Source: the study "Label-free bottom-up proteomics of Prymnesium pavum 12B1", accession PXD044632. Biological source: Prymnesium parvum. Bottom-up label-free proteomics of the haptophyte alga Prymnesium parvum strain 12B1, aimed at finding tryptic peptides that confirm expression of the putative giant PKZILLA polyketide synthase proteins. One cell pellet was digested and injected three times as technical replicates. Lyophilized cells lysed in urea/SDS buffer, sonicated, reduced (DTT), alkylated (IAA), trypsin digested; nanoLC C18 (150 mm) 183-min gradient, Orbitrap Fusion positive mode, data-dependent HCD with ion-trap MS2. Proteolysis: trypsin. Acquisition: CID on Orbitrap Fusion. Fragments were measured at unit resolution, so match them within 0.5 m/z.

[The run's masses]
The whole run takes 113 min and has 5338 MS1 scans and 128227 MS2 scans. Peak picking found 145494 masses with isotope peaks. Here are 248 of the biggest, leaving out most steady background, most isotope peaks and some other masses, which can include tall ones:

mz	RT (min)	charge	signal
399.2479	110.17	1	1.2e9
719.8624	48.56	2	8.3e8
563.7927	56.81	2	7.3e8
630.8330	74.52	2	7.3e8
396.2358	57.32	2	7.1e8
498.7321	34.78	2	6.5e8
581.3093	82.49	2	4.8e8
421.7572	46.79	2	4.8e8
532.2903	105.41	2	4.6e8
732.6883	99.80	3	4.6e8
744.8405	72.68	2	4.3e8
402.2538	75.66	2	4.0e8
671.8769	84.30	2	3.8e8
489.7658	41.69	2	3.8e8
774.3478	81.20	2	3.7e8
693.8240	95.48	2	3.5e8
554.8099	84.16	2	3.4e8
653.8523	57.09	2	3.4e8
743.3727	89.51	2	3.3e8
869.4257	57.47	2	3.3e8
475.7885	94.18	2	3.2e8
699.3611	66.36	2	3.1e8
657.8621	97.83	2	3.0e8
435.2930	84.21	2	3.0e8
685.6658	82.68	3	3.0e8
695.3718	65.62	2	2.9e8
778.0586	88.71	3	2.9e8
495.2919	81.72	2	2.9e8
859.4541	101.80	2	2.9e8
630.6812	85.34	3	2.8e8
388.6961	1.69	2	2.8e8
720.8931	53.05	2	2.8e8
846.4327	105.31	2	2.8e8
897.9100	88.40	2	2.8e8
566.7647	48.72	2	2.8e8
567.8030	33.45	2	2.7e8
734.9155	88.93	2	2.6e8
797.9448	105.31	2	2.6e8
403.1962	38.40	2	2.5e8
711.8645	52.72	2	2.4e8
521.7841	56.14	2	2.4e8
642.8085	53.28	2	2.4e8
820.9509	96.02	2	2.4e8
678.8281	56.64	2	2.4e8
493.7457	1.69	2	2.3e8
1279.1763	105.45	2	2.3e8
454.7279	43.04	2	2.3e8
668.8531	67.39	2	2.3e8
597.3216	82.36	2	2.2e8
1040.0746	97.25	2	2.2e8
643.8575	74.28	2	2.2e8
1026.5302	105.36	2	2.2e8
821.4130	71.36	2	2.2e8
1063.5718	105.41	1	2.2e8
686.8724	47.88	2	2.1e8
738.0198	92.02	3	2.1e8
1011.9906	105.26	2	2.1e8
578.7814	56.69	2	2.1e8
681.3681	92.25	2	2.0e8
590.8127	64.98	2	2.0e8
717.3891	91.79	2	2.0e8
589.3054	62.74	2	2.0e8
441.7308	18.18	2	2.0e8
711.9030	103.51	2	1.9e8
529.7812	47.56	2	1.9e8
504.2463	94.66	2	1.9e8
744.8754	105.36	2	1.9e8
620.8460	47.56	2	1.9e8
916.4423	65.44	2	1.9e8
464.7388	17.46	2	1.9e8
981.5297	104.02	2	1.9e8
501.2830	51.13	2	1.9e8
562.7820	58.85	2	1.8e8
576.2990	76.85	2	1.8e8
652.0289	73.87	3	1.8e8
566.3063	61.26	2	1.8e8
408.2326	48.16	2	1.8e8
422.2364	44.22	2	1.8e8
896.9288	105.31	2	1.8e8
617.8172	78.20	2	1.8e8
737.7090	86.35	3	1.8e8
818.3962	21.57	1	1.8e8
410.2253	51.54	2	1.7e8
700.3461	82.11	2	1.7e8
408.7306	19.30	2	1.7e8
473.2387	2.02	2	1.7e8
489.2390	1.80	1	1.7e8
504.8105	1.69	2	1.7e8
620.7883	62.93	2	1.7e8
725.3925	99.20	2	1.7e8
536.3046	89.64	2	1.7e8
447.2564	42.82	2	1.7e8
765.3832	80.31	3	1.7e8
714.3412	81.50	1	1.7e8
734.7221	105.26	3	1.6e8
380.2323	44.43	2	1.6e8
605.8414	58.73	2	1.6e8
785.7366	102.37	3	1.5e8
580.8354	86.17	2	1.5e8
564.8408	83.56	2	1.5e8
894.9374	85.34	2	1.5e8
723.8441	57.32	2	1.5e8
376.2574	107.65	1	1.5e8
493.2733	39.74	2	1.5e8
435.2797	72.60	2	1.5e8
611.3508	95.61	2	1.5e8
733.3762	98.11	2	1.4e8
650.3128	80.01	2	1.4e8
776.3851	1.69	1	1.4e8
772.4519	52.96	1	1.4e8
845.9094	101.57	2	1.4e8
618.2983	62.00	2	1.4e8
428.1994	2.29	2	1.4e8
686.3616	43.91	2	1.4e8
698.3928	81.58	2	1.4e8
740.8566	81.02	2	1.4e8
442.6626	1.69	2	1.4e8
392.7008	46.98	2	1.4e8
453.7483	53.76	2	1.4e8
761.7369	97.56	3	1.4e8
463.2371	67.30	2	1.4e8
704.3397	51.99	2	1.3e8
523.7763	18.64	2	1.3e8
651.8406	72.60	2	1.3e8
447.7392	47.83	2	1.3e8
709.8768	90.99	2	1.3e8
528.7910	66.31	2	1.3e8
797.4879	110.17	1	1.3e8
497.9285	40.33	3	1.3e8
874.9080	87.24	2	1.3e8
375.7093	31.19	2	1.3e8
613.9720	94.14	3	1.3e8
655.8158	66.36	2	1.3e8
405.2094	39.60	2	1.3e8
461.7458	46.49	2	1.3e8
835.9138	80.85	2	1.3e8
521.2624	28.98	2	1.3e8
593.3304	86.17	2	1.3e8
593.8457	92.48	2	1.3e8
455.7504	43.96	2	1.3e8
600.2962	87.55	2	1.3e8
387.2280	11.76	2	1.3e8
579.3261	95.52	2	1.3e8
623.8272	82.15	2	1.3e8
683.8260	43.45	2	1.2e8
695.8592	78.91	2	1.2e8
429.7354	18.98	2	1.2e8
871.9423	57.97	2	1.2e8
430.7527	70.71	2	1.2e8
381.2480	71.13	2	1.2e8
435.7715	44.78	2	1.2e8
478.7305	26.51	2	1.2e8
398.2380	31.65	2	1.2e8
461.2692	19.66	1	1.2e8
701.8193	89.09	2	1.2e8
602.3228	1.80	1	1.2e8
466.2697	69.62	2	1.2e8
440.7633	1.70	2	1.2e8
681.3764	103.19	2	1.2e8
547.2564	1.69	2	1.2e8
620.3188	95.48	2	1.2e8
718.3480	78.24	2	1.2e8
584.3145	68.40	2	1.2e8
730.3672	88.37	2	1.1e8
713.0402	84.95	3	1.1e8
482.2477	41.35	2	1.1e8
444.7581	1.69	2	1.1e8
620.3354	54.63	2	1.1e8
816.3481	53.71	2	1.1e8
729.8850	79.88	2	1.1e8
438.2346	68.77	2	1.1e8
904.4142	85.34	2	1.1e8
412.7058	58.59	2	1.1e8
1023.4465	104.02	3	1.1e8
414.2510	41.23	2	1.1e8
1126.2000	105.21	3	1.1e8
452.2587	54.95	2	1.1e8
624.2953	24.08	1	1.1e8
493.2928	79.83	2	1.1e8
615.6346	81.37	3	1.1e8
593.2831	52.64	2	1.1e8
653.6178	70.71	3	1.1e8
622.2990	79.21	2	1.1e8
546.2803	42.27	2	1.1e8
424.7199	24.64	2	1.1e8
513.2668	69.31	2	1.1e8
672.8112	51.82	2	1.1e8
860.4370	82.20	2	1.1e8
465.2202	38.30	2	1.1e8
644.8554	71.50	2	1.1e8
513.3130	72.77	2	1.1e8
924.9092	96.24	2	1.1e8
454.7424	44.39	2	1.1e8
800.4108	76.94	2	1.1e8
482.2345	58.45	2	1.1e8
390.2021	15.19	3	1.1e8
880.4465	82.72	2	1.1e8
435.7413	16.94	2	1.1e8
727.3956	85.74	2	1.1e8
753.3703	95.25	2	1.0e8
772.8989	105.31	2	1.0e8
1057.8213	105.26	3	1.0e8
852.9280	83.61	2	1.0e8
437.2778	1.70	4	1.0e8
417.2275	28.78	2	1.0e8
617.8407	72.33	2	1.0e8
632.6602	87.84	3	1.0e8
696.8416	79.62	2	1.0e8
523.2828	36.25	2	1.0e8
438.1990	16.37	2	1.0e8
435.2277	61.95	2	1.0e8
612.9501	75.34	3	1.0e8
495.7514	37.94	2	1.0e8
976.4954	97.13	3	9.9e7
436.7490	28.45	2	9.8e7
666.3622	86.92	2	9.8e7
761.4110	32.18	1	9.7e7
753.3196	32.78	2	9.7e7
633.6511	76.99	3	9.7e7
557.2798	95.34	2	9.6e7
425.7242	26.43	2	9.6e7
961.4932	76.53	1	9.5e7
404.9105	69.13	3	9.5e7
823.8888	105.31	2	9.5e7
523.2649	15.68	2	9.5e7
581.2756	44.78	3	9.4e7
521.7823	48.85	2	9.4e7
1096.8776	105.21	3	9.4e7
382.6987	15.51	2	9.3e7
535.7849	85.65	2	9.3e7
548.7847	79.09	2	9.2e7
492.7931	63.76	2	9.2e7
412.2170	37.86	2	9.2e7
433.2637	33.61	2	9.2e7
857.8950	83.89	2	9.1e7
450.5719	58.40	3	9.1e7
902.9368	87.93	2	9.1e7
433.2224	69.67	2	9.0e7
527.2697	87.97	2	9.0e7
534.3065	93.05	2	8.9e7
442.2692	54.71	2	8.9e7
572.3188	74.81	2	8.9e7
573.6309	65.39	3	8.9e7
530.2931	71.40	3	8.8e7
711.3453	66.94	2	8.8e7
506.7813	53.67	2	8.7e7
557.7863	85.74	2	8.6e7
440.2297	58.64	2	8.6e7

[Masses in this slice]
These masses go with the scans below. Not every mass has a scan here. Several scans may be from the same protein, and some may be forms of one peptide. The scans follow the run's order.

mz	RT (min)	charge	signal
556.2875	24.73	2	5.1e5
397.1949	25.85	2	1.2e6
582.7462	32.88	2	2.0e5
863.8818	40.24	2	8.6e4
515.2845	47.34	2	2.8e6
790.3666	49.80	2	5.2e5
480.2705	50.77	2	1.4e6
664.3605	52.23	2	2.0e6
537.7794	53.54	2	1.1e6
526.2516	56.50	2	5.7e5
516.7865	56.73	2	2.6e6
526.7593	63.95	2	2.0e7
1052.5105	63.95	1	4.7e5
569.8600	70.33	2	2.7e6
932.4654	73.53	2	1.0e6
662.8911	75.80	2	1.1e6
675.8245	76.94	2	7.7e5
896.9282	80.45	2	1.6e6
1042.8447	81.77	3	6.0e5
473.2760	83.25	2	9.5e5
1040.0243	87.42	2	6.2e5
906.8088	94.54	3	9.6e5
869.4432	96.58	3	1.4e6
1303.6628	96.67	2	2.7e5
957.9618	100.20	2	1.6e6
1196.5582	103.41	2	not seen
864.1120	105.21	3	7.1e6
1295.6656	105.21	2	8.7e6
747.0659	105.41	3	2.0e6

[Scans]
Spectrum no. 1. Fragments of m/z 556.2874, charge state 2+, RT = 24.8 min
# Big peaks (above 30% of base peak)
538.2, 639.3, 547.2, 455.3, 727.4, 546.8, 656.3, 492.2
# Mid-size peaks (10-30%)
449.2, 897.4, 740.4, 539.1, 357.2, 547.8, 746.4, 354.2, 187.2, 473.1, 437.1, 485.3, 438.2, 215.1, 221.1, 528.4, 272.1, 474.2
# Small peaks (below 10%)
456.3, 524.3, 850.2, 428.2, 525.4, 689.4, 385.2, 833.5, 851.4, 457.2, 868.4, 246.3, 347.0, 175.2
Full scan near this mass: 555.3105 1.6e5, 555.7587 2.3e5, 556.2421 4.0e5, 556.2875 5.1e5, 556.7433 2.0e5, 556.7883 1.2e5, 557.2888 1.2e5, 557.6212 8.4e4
Assignments:
187.2 a2
215.1 b2
272.1 b3
357.2 a4
385.2 b4
428.2 a5
449.2 y9++
456.3 b5
485.3 a6
547.2 parent-H2O++
639.3 y6-NH3
656.3 y6
727.4 y7
897.4 y9
First choice: TLGIAGEDHAK, 90%

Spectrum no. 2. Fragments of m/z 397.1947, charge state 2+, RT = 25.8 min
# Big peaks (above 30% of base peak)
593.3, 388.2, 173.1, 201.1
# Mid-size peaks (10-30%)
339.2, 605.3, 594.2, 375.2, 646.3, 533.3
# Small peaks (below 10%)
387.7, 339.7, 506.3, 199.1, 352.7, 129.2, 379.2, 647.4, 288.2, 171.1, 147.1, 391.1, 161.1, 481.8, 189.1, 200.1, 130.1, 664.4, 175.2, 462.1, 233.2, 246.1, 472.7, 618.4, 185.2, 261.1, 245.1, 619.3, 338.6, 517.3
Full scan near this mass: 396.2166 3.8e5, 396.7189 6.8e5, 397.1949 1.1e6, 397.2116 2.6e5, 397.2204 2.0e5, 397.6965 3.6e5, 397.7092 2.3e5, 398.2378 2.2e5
Assignments:
173.1 a2
175.2 y1
201.1 b2
246.1 y2
288.2 b3
375.2 y3
388.2 parent-H2O++
506.3 y4
593.3 y5
594.2 y5 isotope
619.3 b6
First choice: SLSMEAR, 98%

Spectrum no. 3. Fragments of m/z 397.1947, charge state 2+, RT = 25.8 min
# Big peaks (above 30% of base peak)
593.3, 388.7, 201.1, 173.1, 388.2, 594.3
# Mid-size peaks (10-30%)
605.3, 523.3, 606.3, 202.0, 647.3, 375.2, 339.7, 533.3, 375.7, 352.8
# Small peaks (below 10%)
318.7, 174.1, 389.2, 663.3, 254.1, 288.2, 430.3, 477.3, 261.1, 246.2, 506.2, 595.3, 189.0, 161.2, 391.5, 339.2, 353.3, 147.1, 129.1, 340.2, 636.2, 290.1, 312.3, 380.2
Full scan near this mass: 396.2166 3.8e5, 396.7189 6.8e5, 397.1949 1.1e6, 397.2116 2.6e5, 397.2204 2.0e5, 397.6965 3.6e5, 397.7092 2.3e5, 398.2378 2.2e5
Same precursor as scan 2 and at about the same time. The peaks in common include scan 2's b2, b3, y2, y3, y4 and y5.
Assignments:
173.1 a2
201.1 b2
246.2 y2
288.2 b3
375.2 y3
388.2 parent-H2O++
506.2 y4
593.3 y5
First choice: SLSMEAR, 95%

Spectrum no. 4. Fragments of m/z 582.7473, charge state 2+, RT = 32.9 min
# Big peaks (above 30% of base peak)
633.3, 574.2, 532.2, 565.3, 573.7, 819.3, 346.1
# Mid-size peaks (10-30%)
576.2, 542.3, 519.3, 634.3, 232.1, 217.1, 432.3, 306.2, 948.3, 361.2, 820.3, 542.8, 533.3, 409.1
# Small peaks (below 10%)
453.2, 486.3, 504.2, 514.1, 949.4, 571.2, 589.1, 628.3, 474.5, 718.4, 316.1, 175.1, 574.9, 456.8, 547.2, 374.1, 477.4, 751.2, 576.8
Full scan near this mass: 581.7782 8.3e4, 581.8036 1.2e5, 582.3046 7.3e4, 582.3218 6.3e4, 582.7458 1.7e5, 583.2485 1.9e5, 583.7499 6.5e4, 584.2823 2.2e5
Assignments:
175.1 y1
217.1 b2
232.1 y2
346.1 b3
361.2 y3
432.3 y4
504.2 a4
514.1 b4-H2O
519.3 y5
532.2 b4
533.3 b4 isotope
571.2 b5-H2O
574.2 parent-H2O++
576.2 y6
628.3 b6-H2O
633.3 y7
634.3 y7 isotope
819.3 y8
820.3 y8 isotope
948.3 y9
949.4 y9 isotope
First choice: TDEWGGSAEGR, 99%

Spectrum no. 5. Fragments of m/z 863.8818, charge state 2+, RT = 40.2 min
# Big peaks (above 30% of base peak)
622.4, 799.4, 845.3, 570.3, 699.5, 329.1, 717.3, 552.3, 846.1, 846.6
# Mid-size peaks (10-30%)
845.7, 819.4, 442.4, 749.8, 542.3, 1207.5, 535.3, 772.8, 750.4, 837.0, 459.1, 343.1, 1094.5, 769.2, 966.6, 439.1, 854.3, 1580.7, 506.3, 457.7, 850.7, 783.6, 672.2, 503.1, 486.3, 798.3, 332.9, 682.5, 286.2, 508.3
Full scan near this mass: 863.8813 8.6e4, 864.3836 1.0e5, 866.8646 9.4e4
Assignments:
286.2 b3
503.1 b5-NH3
535.3 y4-H2O
749.8 y13++
769.2 y6
1094.5 y9
1207.5 y10
1580.7 b14
First choice: NNGYAISTHTDDQYK, 85%

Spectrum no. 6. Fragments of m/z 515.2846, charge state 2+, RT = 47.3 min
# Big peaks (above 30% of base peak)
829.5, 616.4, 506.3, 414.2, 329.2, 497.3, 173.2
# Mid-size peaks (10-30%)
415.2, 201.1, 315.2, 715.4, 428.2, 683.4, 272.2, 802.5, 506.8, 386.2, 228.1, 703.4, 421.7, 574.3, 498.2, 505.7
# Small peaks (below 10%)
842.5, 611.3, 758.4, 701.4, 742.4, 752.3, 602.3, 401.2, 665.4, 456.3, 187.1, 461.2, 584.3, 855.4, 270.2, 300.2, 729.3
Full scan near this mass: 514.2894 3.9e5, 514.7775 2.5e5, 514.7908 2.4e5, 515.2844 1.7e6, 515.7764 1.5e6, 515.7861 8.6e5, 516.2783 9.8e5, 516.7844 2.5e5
Assignments:
173.2 a2
201.1 b2
272.2 y2
315.2 b3
329.2 y3
386.2 a4
414.2 b4
428.2 y4
497.3 b5-H2O
498.2 b5-H2O isotope
506.3 parent-H2O++
574.3 a6
584.3 b6-H2O
602.3 b6
616.4 y6
683.4 b7-H2O
701.4 b7
715.4 y7
758.4 b8
829.5 y8
855.4 b9
First choice: SINVTSVGPR, 99%

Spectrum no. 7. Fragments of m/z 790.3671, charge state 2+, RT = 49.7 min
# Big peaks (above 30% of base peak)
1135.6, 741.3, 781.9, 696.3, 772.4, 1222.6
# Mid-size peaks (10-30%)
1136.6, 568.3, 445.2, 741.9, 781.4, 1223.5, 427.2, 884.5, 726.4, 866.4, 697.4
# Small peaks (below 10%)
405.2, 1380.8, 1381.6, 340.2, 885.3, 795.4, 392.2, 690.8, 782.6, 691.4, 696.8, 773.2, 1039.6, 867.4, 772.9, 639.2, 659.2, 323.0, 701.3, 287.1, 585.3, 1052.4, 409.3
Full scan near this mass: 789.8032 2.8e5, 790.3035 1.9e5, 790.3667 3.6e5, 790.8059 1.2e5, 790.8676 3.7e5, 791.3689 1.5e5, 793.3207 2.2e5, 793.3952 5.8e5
Assignments:
287.1 b3
340.2 b4-H2O
405.2 y3
427.2 b5-H2O
445.2 b5
568.3 y4
639.2 y5
690.8 y14++
696.3 y6
781.4 parent-H2O++
795.4 y7
866.4 y8 or b10-H2O
884.5 b10
1135.6 y11
1136.6 y11 isotope
1222.6 y12
1223.5 y12 isotope
1380.8 y14
First choice: AQSASPGDAVGAYETR, 99%

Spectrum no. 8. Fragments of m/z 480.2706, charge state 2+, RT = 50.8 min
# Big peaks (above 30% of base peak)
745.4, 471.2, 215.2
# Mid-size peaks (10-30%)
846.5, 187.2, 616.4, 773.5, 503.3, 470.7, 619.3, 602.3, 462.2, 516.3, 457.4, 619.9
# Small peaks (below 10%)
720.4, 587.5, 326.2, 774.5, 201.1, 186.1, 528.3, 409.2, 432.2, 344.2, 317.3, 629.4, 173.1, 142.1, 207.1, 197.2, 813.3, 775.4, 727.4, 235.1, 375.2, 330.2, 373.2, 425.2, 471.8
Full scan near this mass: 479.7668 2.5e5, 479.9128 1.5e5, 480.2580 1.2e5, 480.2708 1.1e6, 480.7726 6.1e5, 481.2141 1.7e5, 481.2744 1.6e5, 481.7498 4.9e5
Assignments:
187.2 a2
197.2 b2-H2O
215.2 b2
317.3 y3
326.2 b3-H2O
344.2 b3
373.2 y7++
432.2 y4
457.4 b4
471.2 parent-H2O++
503.3 y5
528.3 b5
616.4 y6
727.4 y7-H2O
745.4 y7
846.5 y8
First choice: ITELADGIK, 99%

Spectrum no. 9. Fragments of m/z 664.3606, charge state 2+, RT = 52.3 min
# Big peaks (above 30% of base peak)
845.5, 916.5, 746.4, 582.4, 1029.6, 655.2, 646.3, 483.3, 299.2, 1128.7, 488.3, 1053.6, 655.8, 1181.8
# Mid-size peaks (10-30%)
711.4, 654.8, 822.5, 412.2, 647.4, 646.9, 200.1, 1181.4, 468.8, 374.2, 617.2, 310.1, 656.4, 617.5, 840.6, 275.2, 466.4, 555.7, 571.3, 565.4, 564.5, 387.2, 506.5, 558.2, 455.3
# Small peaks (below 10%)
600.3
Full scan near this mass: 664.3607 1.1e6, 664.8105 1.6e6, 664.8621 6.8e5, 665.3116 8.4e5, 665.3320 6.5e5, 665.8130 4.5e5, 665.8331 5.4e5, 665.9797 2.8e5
Assignments:
200.1 b2
275.2 y2
299.2 b3
374.2 y3
412.2 b4
455.3 a5
466.4 b5-NH3
483.3 b5
488.3 y4
506.5 y9-H2O++
582.4 b6
600.3 y5-NH3
617.2 y5
655.2 parent-H2O++
711.4 b7
746.4 y6
845.5 y7
916.5 y8
1029.6 y9
1053.6 b10
1128.7 y10
First choice: AQVLAVEENVQK, 99%

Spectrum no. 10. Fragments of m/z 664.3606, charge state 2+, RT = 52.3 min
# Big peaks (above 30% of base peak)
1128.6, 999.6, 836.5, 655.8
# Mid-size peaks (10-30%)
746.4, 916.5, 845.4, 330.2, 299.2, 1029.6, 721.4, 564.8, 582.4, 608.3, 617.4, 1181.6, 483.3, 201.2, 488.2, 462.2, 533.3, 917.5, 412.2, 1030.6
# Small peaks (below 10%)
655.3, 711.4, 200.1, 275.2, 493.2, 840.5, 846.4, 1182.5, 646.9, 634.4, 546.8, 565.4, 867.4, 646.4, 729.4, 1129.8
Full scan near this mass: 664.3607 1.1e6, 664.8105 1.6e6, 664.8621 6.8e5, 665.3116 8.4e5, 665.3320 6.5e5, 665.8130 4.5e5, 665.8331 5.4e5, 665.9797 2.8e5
Same precursor as scan 9 and at about the same time. Recurring here: that scan's y2, y4, y5, y6, y7, y8, y9 and y10.
Assignments:
200.1 b2
275.2 y2
299.2 b3
412.2 b4
483.3 b5
488.2 y4
564.8 y10++
565.4 b6-NH3
582.4 b6
617.4 y5
655.8 parent-H2O++
711.4 b7
729.4 y6-NH3
746.4 y6
840.5 b8
845.4 y7
846.4 y7 isotope
916.5 y8
917.5 y8 isotope
1029.6 y9
1030.6 y9 isotope
1128.6 y10
1181.6 b11
1182.5 b11 isotope
First choice: AQVLAVEENVQK, 99%

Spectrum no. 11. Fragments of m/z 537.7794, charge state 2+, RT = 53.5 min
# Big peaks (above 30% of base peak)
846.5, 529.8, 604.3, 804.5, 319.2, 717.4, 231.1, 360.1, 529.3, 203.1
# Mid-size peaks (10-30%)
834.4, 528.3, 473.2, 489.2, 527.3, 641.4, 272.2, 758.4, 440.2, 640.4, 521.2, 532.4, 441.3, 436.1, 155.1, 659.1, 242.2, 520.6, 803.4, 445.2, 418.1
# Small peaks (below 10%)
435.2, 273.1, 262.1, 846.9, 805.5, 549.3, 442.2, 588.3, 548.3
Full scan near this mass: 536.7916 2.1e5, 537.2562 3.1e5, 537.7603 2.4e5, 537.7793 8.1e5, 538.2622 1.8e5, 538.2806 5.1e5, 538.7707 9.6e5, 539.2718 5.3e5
Assignments:
155.1 b2-H2O
272.2 b3 or y2
435.2 b4
440.2 y4
527.3 y5
529.3 parent-H2O++
548.3 b5
640.4 y6
803.4 y7 or b8
First choice: DGVYLSPAPR, 99%

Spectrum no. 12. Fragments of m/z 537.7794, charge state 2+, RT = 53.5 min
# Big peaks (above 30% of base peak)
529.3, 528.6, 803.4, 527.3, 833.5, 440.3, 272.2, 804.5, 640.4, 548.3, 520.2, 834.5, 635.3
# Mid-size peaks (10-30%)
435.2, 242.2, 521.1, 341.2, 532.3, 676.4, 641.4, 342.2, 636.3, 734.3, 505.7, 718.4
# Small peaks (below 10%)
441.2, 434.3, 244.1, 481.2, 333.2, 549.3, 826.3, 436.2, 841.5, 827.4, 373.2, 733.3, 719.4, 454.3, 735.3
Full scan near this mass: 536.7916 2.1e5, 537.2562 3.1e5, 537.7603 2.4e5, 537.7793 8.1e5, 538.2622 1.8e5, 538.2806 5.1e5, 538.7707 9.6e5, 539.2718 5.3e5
The same precursor as scan 11 and at about the same time. The peaks in common include scan 11's b4, b5, y4, y5 and y6.
Assignments:
244.1 a3
272.2 y2 or b3
435.2 b4
436.2 b4 isotope
440.3 y4
441.2 y4 isotope
527.3 y5
528.6 parent-H2O++
548.3 b5
549.3 b5 isotope
635.3 b6
636.3 b6 isotope
640.4 y6
641.4 y6 isotope
803.4 y7
804.5 y7 isotope
First choice: DGVYLSPAPR, 99%

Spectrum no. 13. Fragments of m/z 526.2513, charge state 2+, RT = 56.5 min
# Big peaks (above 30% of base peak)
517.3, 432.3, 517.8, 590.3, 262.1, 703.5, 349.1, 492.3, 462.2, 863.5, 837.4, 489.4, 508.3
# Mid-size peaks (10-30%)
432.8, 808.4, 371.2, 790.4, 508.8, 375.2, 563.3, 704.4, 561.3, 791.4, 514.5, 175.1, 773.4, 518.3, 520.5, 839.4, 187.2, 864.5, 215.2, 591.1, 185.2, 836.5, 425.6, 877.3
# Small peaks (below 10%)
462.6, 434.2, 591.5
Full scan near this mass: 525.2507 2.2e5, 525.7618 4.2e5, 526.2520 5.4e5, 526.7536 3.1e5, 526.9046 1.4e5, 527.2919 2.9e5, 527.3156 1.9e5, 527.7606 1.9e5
Assignments:
175.1 y1
262.1 y2
349.1 b3
375.2 y3
432.3 y7++
434.2 a4
462.2 b4
489.4 y4
517.3 parent-H2O++
563.3 b5
590.3 y5
591.1 y5 isotope
703.5 y6
704.4 y6 isotope
773.4 b7-NH3
790.4 b7
863.5 y7
864.5 y7 isotope
877.3 b8
First choice: GMC[Carbamidomethyl]ITNLSR, 99%

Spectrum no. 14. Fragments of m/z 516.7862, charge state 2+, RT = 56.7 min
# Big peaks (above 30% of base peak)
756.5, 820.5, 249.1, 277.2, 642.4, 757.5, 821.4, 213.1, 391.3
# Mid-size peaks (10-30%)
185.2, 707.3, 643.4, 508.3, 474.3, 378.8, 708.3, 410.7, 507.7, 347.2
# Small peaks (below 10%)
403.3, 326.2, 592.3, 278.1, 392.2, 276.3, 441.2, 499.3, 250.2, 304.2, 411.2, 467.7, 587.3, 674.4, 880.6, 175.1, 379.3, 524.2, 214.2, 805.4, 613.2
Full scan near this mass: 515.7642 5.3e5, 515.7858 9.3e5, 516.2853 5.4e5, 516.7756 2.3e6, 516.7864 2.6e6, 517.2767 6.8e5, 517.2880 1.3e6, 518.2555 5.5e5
Assignments:
249.1 a2
277.2 b2
378.8 y7++
391.3 b3
392.2 b3 isotope
507.7 parent-H2O++
587.3 b5
642.4 y6
643.4 y6 isotope
756.5 y7
757.5 y7 isotope
First choice: YLNPVEVAK, 40%

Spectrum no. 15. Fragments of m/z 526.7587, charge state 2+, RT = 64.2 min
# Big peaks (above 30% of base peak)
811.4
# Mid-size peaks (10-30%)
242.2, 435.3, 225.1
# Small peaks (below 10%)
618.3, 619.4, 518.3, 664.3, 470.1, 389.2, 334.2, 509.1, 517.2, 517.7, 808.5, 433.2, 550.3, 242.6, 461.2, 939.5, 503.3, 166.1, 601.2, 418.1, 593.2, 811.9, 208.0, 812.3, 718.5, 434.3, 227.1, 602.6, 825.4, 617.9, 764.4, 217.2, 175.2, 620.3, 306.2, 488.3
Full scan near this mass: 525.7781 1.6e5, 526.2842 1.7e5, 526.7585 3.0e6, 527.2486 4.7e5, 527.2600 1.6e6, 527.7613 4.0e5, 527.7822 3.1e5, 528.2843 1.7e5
Assignments:
175.2 y1
225.1 b2-NH3
242.2 b2
389.2 b3
435.3 y3
461.2 y7-H2O++
503.3 b4
517.7 parent-H2O++
550.3 y4
601.2 b5-NH3
618.3 b5
664.3 y5
811.4 y6
939.5 y7
First choice: IQFNDPYR, 99%

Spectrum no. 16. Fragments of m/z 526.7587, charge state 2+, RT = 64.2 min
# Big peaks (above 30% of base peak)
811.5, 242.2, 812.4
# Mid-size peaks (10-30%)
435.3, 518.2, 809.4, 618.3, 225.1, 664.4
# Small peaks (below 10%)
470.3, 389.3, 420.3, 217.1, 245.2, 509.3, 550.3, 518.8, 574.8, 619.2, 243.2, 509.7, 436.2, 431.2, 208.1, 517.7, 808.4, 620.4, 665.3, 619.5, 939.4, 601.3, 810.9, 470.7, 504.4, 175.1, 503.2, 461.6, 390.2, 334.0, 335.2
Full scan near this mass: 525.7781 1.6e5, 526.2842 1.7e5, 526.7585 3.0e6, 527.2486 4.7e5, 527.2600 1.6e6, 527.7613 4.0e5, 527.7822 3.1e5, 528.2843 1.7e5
The same precursor as scan 15 and at about the same time. The peaks in common include that scan's b4, b5, y1, y3, y4, y5, y6 and y7.
Assignments:
175.1 y1
225.1 b2-NH3
242.2 b2
389.3 b3
390.2 b3 isotope
435.3 y3
436.2 y3 isotope
470.3 y7++
503.2 b4
550.3 y4
601.3 b5-NH3
618.3 b5
619.2 b5 isotope
664.4 y5
665.3 y5 isotope
811.5 y6
812.4 y6 isotope
939.4 y7
First choice: IQFNDPYR, 99%

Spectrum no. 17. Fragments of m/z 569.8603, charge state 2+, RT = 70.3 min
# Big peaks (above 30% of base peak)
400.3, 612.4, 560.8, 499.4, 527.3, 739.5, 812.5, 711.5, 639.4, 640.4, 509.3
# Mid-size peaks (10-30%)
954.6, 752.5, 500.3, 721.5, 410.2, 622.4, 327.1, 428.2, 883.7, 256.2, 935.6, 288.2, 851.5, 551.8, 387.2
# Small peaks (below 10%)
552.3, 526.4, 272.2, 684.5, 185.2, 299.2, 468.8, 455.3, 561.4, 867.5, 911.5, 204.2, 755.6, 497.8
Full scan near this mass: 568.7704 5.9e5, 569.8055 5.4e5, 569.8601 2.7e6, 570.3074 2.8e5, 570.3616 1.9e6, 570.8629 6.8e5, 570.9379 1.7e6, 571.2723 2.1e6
Assignments:
185.2 b2
204.2 y2
256.2 b3
299.2 a4
327.1 b4
400.3 y4
410.2 b5-H2O
428.2 b5
468.8 y10-H2O++
499.4 y5
500.3 y5 isotope
509.3 b6-H2O
527.3 b6
560.8 parent-H2O++
612.4 y6
622.4 b7-H2O
711.5 y7
721.5 b8-H2O
739.5 b8
812.5 y8
883.7 y9
935.6 b10
954.6 y10
First choice: IAAATVLVPVGK, 99%

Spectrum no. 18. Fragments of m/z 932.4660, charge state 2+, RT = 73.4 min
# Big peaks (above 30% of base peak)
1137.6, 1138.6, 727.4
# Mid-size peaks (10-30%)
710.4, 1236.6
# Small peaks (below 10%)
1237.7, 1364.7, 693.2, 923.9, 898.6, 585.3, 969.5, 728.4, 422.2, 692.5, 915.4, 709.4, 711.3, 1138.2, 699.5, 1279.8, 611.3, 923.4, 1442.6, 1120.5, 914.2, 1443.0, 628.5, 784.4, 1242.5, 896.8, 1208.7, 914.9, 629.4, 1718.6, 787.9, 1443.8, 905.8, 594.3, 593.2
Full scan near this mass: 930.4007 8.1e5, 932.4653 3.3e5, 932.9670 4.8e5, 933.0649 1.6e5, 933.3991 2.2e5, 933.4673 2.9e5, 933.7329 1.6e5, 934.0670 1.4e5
Assignments:
422.2 y3
585.3 y4
611.3 b6-NH3
628.5 b6
699.5 a7
710.4 b7-NH3 or y6-NH3
727.4 y6 or b7
784.4 y7
898.6 y8
969.5 y9
1137.6 y11
1208.7 b13
1236.6 y12
1237.7 y12 isotope
1279.8 b14
1364.7 y13
1442.6 b15
First choice: SNLGQQVPAANGAAYFQK, 99%

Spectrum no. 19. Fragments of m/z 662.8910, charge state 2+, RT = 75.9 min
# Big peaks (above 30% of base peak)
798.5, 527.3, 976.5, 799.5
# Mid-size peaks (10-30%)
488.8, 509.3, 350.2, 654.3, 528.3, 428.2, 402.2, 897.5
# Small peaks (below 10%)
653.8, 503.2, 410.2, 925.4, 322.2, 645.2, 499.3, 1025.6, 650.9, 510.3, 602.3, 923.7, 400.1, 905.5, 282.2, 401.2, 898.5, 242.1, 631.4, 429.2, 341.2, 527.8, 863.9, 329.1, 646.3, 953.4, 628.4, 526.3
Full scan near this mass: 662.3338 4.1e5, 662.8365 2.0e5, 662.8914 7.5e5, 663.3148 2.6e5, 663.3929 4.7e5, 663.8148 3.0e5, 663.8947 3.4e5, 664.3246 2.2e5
Assignments:
282.2 b3-H2O
402.2 y4
410.2 b4-H2O
428.2 b4
429.2 b4 isotope
499.3 a5
503.2 y5
509.3 b5-H2O
527.3 b5
602.3 y6
653.8 parent-H2O++
798.5 y8
799.5 y8 isotope
897.5 y9
898.5 y9 isotope
905.5 b9-H2O
923.7 b9
1025.6 y10
First choice: VSIQVPVVTPASK, 99%

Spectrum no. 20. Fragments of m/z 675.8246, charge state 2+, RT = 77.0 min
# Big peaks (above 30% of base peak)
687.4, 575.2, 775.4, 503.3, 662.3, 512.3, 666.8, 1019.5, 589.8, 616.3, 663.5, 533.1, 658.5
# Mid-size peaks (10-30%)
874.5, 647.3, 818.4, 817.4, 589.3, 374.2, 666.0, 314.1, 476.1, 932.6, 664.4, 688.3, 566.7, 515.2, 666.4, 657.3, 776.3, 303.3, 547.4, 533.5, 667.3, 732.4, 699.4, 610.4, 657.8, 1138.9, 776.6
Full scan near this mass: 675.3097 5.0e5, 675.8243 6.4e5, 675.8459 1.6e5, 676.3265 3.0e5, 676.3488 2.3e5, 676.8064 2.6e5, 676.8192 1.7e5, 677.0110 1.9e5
Assignments:
303.3 y3
314.1 b3-H2O
374.2 y4
503.3 y5
515.2 b5-H2O
610.4 y12++
616.3 y6
647.3 b6-NH3
666.8 parent-H2O++
687.4 y7
688.3 y7 isotope
818.4 y8
932.6 y9
1019.5 y10
First choice: MSISNMAIEAGAR, 99%

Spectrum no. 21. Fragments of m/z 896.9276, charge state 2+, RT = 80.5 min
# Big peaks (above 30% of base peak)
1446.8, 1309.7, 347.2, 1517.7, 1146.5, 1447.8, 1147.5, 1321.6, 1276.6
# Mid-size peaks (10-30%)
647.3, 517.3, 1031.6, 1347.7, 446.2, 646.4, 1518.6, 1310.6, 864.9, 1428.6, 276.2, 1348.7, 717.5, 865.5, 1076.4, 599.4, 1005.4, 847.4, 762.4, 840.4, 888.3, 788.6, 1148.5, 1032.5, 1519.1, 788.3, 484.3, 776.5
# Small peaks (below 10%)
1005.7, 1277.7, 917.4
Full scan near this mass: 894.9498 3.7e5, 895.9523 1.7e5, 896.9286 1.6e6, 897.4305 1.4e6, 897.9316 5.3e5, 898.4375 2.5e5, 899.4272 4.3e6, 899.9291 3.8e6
Assignments:
276.2 y2
347.2 y3
446.2 y4
484.3 b5
517.3 y5
646.4 y6
647.3 b6
717.5 y7
762.4 b7
776.5 y15++
788.6 y8
888.3 parent-H2O++
917.4 y9
1005.4 b10
1031.6 y11
1032.5 y11 isotope
1076.4 b11
1146.5 y12
1276.6 b13
1277.7 b13 isotope
1309.7 y13
1310.6 y13 isotope
1347.7 b14
1348.7 b14 isotope
1428.6 b15-H2O
1446.8 b15
1447.8 b15 isotope
1517.7 b16
1518.6 b16 isotope
First choice: AAVELYDGGEAAEAVAKE, 99%

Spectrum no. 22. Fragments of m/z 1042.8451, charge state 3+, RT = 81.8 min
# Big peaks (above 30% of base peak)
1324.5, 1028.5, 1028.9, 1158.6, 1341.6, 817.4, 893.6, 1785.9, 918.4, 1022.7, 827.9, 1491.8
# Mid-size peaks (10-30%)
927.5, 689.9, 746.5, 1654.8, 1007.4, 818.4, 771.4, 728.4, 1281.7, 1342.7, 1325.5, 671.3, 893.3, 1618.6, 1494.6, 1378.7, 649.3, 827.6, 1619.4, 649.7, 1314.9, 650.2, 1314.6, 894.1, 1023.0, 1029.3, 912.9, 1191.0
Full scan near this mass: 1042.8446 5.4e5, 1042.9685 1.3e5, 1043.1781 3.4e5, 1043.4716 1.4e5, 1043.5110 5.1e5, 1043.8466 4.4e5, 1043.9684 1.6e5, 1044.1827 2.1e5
Assignments: -
First choice: no peptide assigned

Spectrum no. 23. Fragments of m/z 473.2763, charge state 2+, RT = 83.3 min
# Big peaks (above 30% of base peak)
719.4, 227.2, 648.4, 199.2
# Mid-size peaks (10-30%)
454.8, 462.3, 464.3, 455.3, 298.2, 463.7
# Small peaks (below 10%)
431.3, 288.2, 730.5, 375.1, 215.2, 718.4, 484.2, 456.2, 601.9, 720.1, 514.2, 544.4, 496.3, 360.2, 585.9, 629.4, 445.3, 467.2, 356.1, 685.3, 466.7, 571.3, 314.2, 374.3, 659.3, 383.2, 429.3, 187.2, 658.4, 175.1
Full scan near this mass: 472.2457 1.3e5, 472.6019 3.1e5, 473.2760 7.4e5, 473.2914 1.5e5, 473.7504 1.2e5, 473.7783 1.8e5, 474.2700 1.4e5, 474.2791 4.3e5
Assignments:
175.1 y1
199.2 a2
227.2 b2
288.2 y2
298.2 b3
360.2 y6++
375.1 y3
462.3 y4
464.3 parent-H2O++
484.2 b4
571.3 b5
648.4 y5
658.4 b6
719.4 y6
First choice: LLAWSSLR, 99%

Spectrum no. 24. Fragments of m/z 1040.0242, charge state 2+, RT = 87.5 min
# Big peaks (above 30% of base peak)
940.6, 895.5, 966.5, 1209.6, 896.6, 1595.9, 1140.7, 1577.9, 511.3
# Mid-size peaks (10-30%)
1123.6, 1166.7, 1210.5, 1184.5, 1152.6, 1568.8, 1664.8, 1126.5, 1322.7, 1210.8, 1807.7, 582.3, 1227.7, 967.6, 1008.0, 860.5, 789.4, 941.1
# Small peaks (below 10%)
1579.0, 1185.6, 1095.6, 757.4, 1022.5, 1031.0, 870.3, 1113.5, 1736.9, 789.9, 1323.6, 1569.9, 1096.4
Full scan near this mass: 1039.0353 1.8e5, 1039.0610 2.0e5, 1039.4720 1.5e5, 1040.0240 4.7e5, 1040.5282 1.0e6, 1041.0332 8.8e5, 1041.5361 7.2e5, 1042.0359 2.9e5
Assignments:
511.3 y5
582.3 y6
757.4 b8
789.4 y16++
870.3 b9
895.5 y9
896.6 y9 isotope
966.5 y10
967.6 y10 isotope
1031.0 parent-H2O++
1095.6 b11-H2O
1096.4 b11-H2O isotope
1113.5 b11
1152.6 y11
1166.7 b12-H2O
1184.5 b12
1185.6 b12 isotope
1209.6 y12
1210.5 y12 isotope
1322.7 y13
1323.6 y13 isotope
1568.8 b16
1569.9 b16 isotope
1577.9 y16
1579.0 y16 isotope
1664.8 y17
1736.9 b18
1807.7 b19
First choice: VESVSPSALGWAPSEAPAAPR, 99%

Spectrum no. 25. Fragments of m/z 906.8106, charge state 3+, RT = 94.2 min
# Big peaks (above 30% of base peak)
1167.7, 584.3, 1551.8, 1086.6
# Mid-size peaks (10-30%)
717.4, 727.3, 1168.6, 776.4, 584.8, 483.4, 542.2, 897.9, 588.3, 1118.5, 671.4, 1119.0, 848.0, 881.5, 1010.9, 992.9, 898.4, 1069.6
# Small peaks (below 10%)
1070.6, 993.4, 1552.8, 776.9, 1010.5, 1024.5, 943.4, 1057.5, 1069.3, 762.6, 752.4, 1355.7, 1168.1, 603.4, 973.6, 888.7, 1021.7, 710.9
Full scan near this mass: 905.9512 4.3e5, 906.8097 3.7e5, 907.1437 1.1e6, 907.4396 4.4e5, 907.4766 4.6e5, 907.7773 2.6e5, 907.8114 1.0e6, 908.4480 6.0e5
Assignments:
483.4 b5
584.3 y11++
603.4 y5
710.9 b14++
776.4 b15++
848.0 y16++
898.4 y8-H2O
973.6 y9
993.4 b20-H2O++ or b20-NH3++
1024.5 b10
1118.5 y21++
1167.7 y11
1168.1 y22++
1355.7 y13
1551.8 b15
1552.8 b15 isotope
First choice: KAALVPGNC[Carbamidomethyl]LPLEGMPPGTVINNVEK, 90%

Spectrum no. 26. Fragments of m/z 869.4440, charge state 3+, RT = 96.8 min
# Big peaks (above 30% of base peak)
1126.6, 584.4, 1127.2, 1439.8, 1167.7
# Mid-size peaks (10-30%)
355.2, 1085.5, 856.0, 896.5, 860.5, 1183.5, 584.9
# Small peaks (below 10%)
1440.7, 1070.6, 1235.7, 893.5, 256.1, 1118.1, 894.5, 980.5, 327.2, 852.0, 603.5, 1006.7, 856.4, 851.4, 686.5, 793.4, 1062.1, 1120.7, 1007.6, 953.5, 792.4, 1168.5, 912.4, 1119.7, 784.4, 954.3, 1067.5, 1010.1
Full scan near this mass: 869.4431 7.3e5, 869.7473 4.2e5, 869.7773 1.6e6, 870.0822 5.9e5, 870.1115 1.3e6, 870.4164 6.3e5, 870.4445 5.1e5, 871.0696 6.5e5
Against scan 25, this peptide measures about 112.10 Da lighter. Recurring here: scan 25's y5, y11 and y11++. Shifted by that mass: scan 25's b15 to 1439.8 (b14 here).
Assignments:
256.1 b3
327.2 a4
355.2 b4
584.4 y11++
603.5 y5
686.5 y13++
856.0 y16++
896.5 b9 or b18++
912.4 y17++
1070.6 y10
1126.6 y21++
1167.7 y11
1168.5 y11 isotope
1235.7 b12
1439.8 b14
1440.7 b14 isotope
First choice: AALVPGNC[Carbamidomethyl]LPLEGM[Oxidation]PPGTVINNVEK, 90%

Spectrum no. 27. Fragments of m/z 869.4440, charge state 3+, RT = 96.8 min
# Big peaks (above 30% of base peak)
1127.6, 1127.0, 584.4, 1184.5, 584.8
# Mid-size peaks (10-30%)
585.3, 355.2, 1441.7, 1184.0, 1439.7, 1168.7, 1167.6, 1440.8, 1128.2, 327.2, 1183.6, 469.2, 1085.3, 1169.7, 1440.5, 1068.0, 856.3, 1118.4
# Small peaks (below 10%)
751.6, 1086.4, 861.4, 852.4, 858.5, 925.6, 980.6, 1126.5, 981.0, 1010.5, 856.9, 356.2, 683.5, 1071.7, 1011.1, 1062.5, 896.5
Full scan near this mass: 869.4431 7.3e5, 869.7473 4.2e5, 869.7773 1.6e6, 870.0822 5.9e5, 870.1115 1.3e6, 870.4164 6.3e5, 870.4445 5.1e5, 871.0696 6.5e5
The same precursor as scan 26 and at about the same time. Shared peaks include scan 26's b4, b14, y11, y11++, y16++ and y21++.
Assignments:
327.2 a4
355.2 b4
356.2 b4 isotope
584.4 y11++
856.3 y16++
1127.0 y21++
1167.6 y11
1439.7 b14
First choice: AALVPGNC[Carbamidomethyl]LPLEGM[Oxidation]PPGTVINNVEK, 60%

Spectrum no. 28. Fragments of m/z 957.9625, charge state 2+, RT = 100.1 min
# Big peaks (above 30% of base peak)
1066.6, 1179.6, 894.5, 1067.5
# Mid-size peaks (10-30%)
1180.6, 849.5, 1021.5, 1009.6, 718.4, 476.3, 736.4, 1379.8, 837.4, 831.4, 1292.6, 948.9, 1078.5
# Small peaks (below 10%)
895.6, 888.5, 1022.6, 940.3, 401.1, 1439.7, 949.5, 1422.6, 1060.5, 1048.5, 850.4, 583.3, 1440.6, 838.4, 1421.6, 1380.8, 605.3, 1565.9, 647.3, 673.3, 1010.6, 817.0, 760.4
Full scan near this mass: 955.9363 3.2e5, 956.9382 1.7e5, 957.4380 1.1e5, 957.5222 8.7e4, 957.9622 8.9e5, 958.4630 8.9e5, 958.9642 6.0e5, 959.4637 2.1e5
Assignments:
476.3 y4
605.3 b6-H2O
718.4 b7-H2O
736.4 b7
831.4 b8-H2O
837.4 y7
838.4 y7 isotope
849.5 b8
850.4 b8 isotope
888.5 b9-H2O
894.5 y8
895.6 y8 isotope
948.9 parent-H2O++
1009.6 y9
1010.6 y9 isotope
1021.5 b10
1022.6 b10 isotope
1048.5 y10-H2O
1060.5 b11-H2O
1066.6 y10
1067.5 y10 isotope
1078.5 b11
1179.6 y11
1180.6 y11 isotope
1292.6 y12
1379.8 y13
1380.8 y13 isotope
1421.6 b14-H2O
1422.6 b14-NH3
1439.7 b14
1440.6 b14 isotope
1565.9 y15
First choice: FAMDASILGDGPTYTVTR, 99%

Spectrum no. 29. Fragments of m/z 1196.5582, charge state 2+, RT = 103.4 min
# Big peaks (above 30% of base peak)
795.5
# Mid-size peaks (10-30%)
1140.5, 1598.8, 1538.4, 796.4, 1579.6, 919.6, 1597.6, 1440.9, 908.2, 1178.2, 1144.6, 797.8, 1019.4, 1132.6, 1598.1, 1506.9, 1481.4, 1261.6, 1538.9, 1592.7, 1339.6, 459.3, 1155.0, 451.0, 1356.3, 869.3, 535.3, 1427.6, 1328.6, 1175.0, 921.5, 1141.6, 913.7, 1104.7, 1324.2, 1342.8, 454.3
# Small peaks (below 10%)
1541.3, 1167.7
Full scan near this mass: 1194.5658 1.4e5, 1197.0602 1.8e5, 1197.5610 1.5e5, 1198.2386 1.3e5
Assignments:
535.3 y4
795.5 y6
796.4 y6 isotope
869.3 b10-H2O
908.2 y7
1132.6 y9-H2O
1261.6 y10-H2O
1579.6 b16-H2O
1592.7 y13
1597.6 b16
First choice: GGISIGEADSPEEELLPYEC[Carbamidomethyl]VK, 60%

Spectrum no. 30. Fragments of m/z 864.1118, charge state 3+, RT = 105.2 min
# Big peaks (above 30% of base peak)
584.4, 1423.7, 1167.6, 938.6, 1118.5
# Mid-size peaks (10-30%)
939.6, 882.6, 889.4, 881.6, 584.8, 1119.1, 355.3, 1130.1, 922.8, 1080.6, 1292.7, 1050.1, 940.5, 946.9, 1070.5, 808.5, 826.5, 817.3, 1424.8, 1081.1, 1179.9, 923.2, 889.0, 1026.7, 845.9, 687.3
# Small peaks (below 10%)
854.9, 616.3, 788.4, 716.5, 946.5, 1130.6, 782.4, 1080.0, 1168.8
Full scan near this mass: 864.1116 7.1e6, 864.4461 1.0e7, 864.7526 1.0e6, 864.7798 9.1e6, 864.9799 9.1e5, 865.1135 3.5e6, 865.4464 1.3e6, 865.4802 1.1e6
Compared with scan 26, this peptide measures about 16.00 Da lighter. The peaks in common include that scan's b4, y10, y11 and y11++. Shifted by that mass, divided by the ion's charge: scan 26's b14 to 1423.7, y21++ to 1118.5.
Assignments:
355.3 b4
584.4 y11++
716.5 y6
1070.5 y10
1118.5 y21++
1167.6 y11
1168.8 y11 isotope
1292.7 b13
1423.7 b14
1424.8 b14 isotope
First choice: AALVPGNC[Carbamidomethyl]LPLEGMPPGTVINNVEK, 60%

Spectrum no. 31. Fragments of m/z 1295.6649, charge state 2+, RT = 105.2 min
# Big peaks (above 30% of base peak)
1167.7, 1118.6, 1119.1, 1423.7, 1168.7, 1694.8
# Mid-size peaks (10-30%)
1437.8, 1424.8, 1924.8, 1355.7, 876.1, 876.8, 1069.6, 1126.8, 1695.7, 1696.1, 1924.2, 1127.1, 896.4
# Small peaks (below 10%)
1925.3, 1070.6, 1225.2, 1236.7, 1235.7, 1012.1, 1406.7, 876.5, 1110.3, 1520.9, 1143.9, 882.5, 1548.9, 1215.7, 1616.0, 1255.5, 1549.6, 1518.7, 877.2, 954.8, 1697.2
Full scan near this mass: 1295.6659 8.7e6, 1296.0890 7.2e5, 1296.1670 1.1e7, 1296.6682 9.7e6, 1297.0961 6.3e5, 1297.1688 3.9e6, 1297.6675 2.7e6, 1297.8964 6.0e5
Relative to scan 26, the neutral mass is about 15.99 Da lighter. The peaks in common include scan 26's b12, y10 and y11. Shifted by that mass, divided by the ion's charge: that scan's b14 to 1423.7, y21++ to 1118.6.
Assignments:
896.4 b9
1070.6 y10
1118.6 y21++
1167.7 y11
1168.7 y11 isotope
1215.7 y23-H2O++
1235.7 b12
1355.7 y13
1406.7 b14-NH3
1423.7 b14
1424.8 b14 isotope
1520.9 b15
1694.8 y16
1695.7 y16 isotope
First choice: AALVPGNC[Carbamidomethyl]LPLEGMPPGTVINNVEK, 90%

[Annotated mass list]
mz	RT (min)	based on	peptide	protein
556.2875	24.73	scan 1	TLGIAGEDHAK	Uncharacterized protein (A0AB34J359)
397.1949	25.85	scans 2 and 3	SLSMEAR	3-isopropylmalate dehydratase (A0AB34JRF4)
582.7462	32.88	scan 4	TDEWGGSAEGR	Uncharacterized protein (A0AB34J359)
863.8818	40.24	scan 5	NNGYAISTHTDDQYK	2-oxoisovalerate dehydrogenase subunit alpha (A0AB34IS27)
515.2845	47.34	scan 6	SINVTSVGPR	3-isopropylmalate dehydratase (A0AB34JRF4)
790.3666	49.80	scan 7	AQSASPGDAVGAYETR	Uncharacterized protein (A0AB34JP72)
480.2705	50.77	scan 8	ITELADGIK	Mechanosensitive ion channel protein (A0AB34IHJ9)
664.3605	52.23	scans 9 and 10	AQVLAVEENVQK	3-isopropylmalate dehydratase (A0AB34JRF4)
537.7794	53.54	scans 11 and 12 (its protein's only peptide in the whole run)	DGVYLSPAPR	Laccase (A0AB34JD17) (rests on one peptide)
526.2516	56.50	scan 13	GMC[Carbamidomethyl]ITNLSR	Mechanosensitive ion channel protein (A0AB34IHJ9)
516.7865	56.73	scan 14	YLNPVEVAK (only a guess)	3-isopropylmalate dehydratase (A0AB34JRF4), if the peptide is right
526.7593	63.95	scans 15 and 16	IQFNDPYR	60S ribosomal protein L8 (A0AB34I923)
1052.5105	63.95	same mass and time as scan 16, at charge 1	IQFNDPYR	60S ribosomal protein L8 (A0AB34I923)
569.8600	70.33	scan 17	IAAATVLVPVGK	Uncharacterized protein (A0AB34IJP6)
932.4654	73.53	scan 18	SNLGQQVPAANGAAYFQK	2-oxoisovalerate dehydrogenase subunit alpha (A0AB34IS27)
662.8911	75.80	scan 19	VSIQVPVVTPASK	Mechanosensitive ion channel protein (A0AB34IHJ9)
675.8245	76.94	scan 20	MSISNMAIEAGAR	3-isopropylmalate dehydratase (A0AB34JRF4)
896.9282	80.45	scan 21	AAVELYDGGEAAEAVAKE	Uncharacterized protein (A0AB34IZB9)
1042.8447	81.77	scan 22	unassigned	-
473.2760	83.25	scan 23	LLAWSSLR	Mechanosensitive ion channel protein (A0AB34IHJ9)
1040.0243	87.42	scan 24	VESVSPSALGWAPSEAPAAPR	Mechanosensitive ion channel protein (A0AB34IHJ9)
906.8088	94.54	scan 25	KAALVPGNC[Carbamidomethyl]LPLEGMPPGTVINNVEK	60S ribosomal protein L8 (A0AB34I923)
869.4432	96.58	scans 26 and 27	AALVPGNC[Carbamidomethyl]LPLEGM[Oxidation]PPGTVINNVEK	60S ribosomal protein L8 (A0AB34I923)
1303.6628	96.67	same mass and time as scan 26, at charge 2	AALVPGNC[Carbamidomethyl]LPLEGM[Oxidation]PPGTVINNVEK	60S ribosomal protein L8 (A0AB34I923)
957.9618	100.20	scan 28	FAMDASILGDGPTYTVTR	Uncharacterized protein (A0AB34IZB9)
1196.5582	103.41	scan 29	GGISIGEADSPEEELLPYEC[Carbamidomethyl]VK (uncertain)	Uncharacterized protein (A0AB34JP72), if the peptide is right
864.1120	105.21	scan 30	AALVPGNC[Carbamidomethyl]LPLEGMPPGTVINNVEK (uncertain)	60S ribosomal protein L8 (A0AB34I923), if the peptide is right
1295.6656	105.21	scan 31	AALVPGNC[Carbamidomethyl]LPLEGMPPGTVINNVEK	60S ribosomal protein L8 (A0AB34I923)
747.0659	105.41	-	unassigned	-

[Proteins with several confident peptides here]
- Scans 1 and 4: 2 peptides of Uncharacterized protein (AB1Y20_005080, A0AB34J359). These scans cover residues 185-195 and 476-486 of its 722 residues.
- Scans 2, 3, 6, 9, 10 and 20: 4 peptides of 3-isopropylmalate dehydratase (AB1Y20_018241, A0AB34JRF4). These scans cover residues 220-229, 313-324 and 442-461 of its 1013 residues. Scan 14 may belong here too.
- Scans 5 and 18: 2 peptides of 2-oxoisovalerate dehydrogenase subunit alpha (AB1Y20_008625, A0AB34IS27). These scans cover residues 191-208 and 250-264 of its 440 residues.
- Scans 8, 13, 19, 23 and 24: 5 peptides of Mechanosensitive ion channel protein (AB1Y20_013528, A0AB34IHJ9). These scans cover residues 315-335, 419-426, 591-599 and 607-628 of its 707 residues.
- Scans 15, 16, 25, 26 and 31: 3 peptides of 60S ribosomal protein L8 (AB1Y20_016819, A0AB34I923). These scans cover residues 61-68 and 93-118 of its 258 residues. Scans 27 and 30 may belong here too.
- Scans 21 and 28: 2 peptides of Uncharacterized protein (AB1Y20_004627, A0AB34IZB9). These scans cover residues 122-139 and 209-226 of its 226 residues.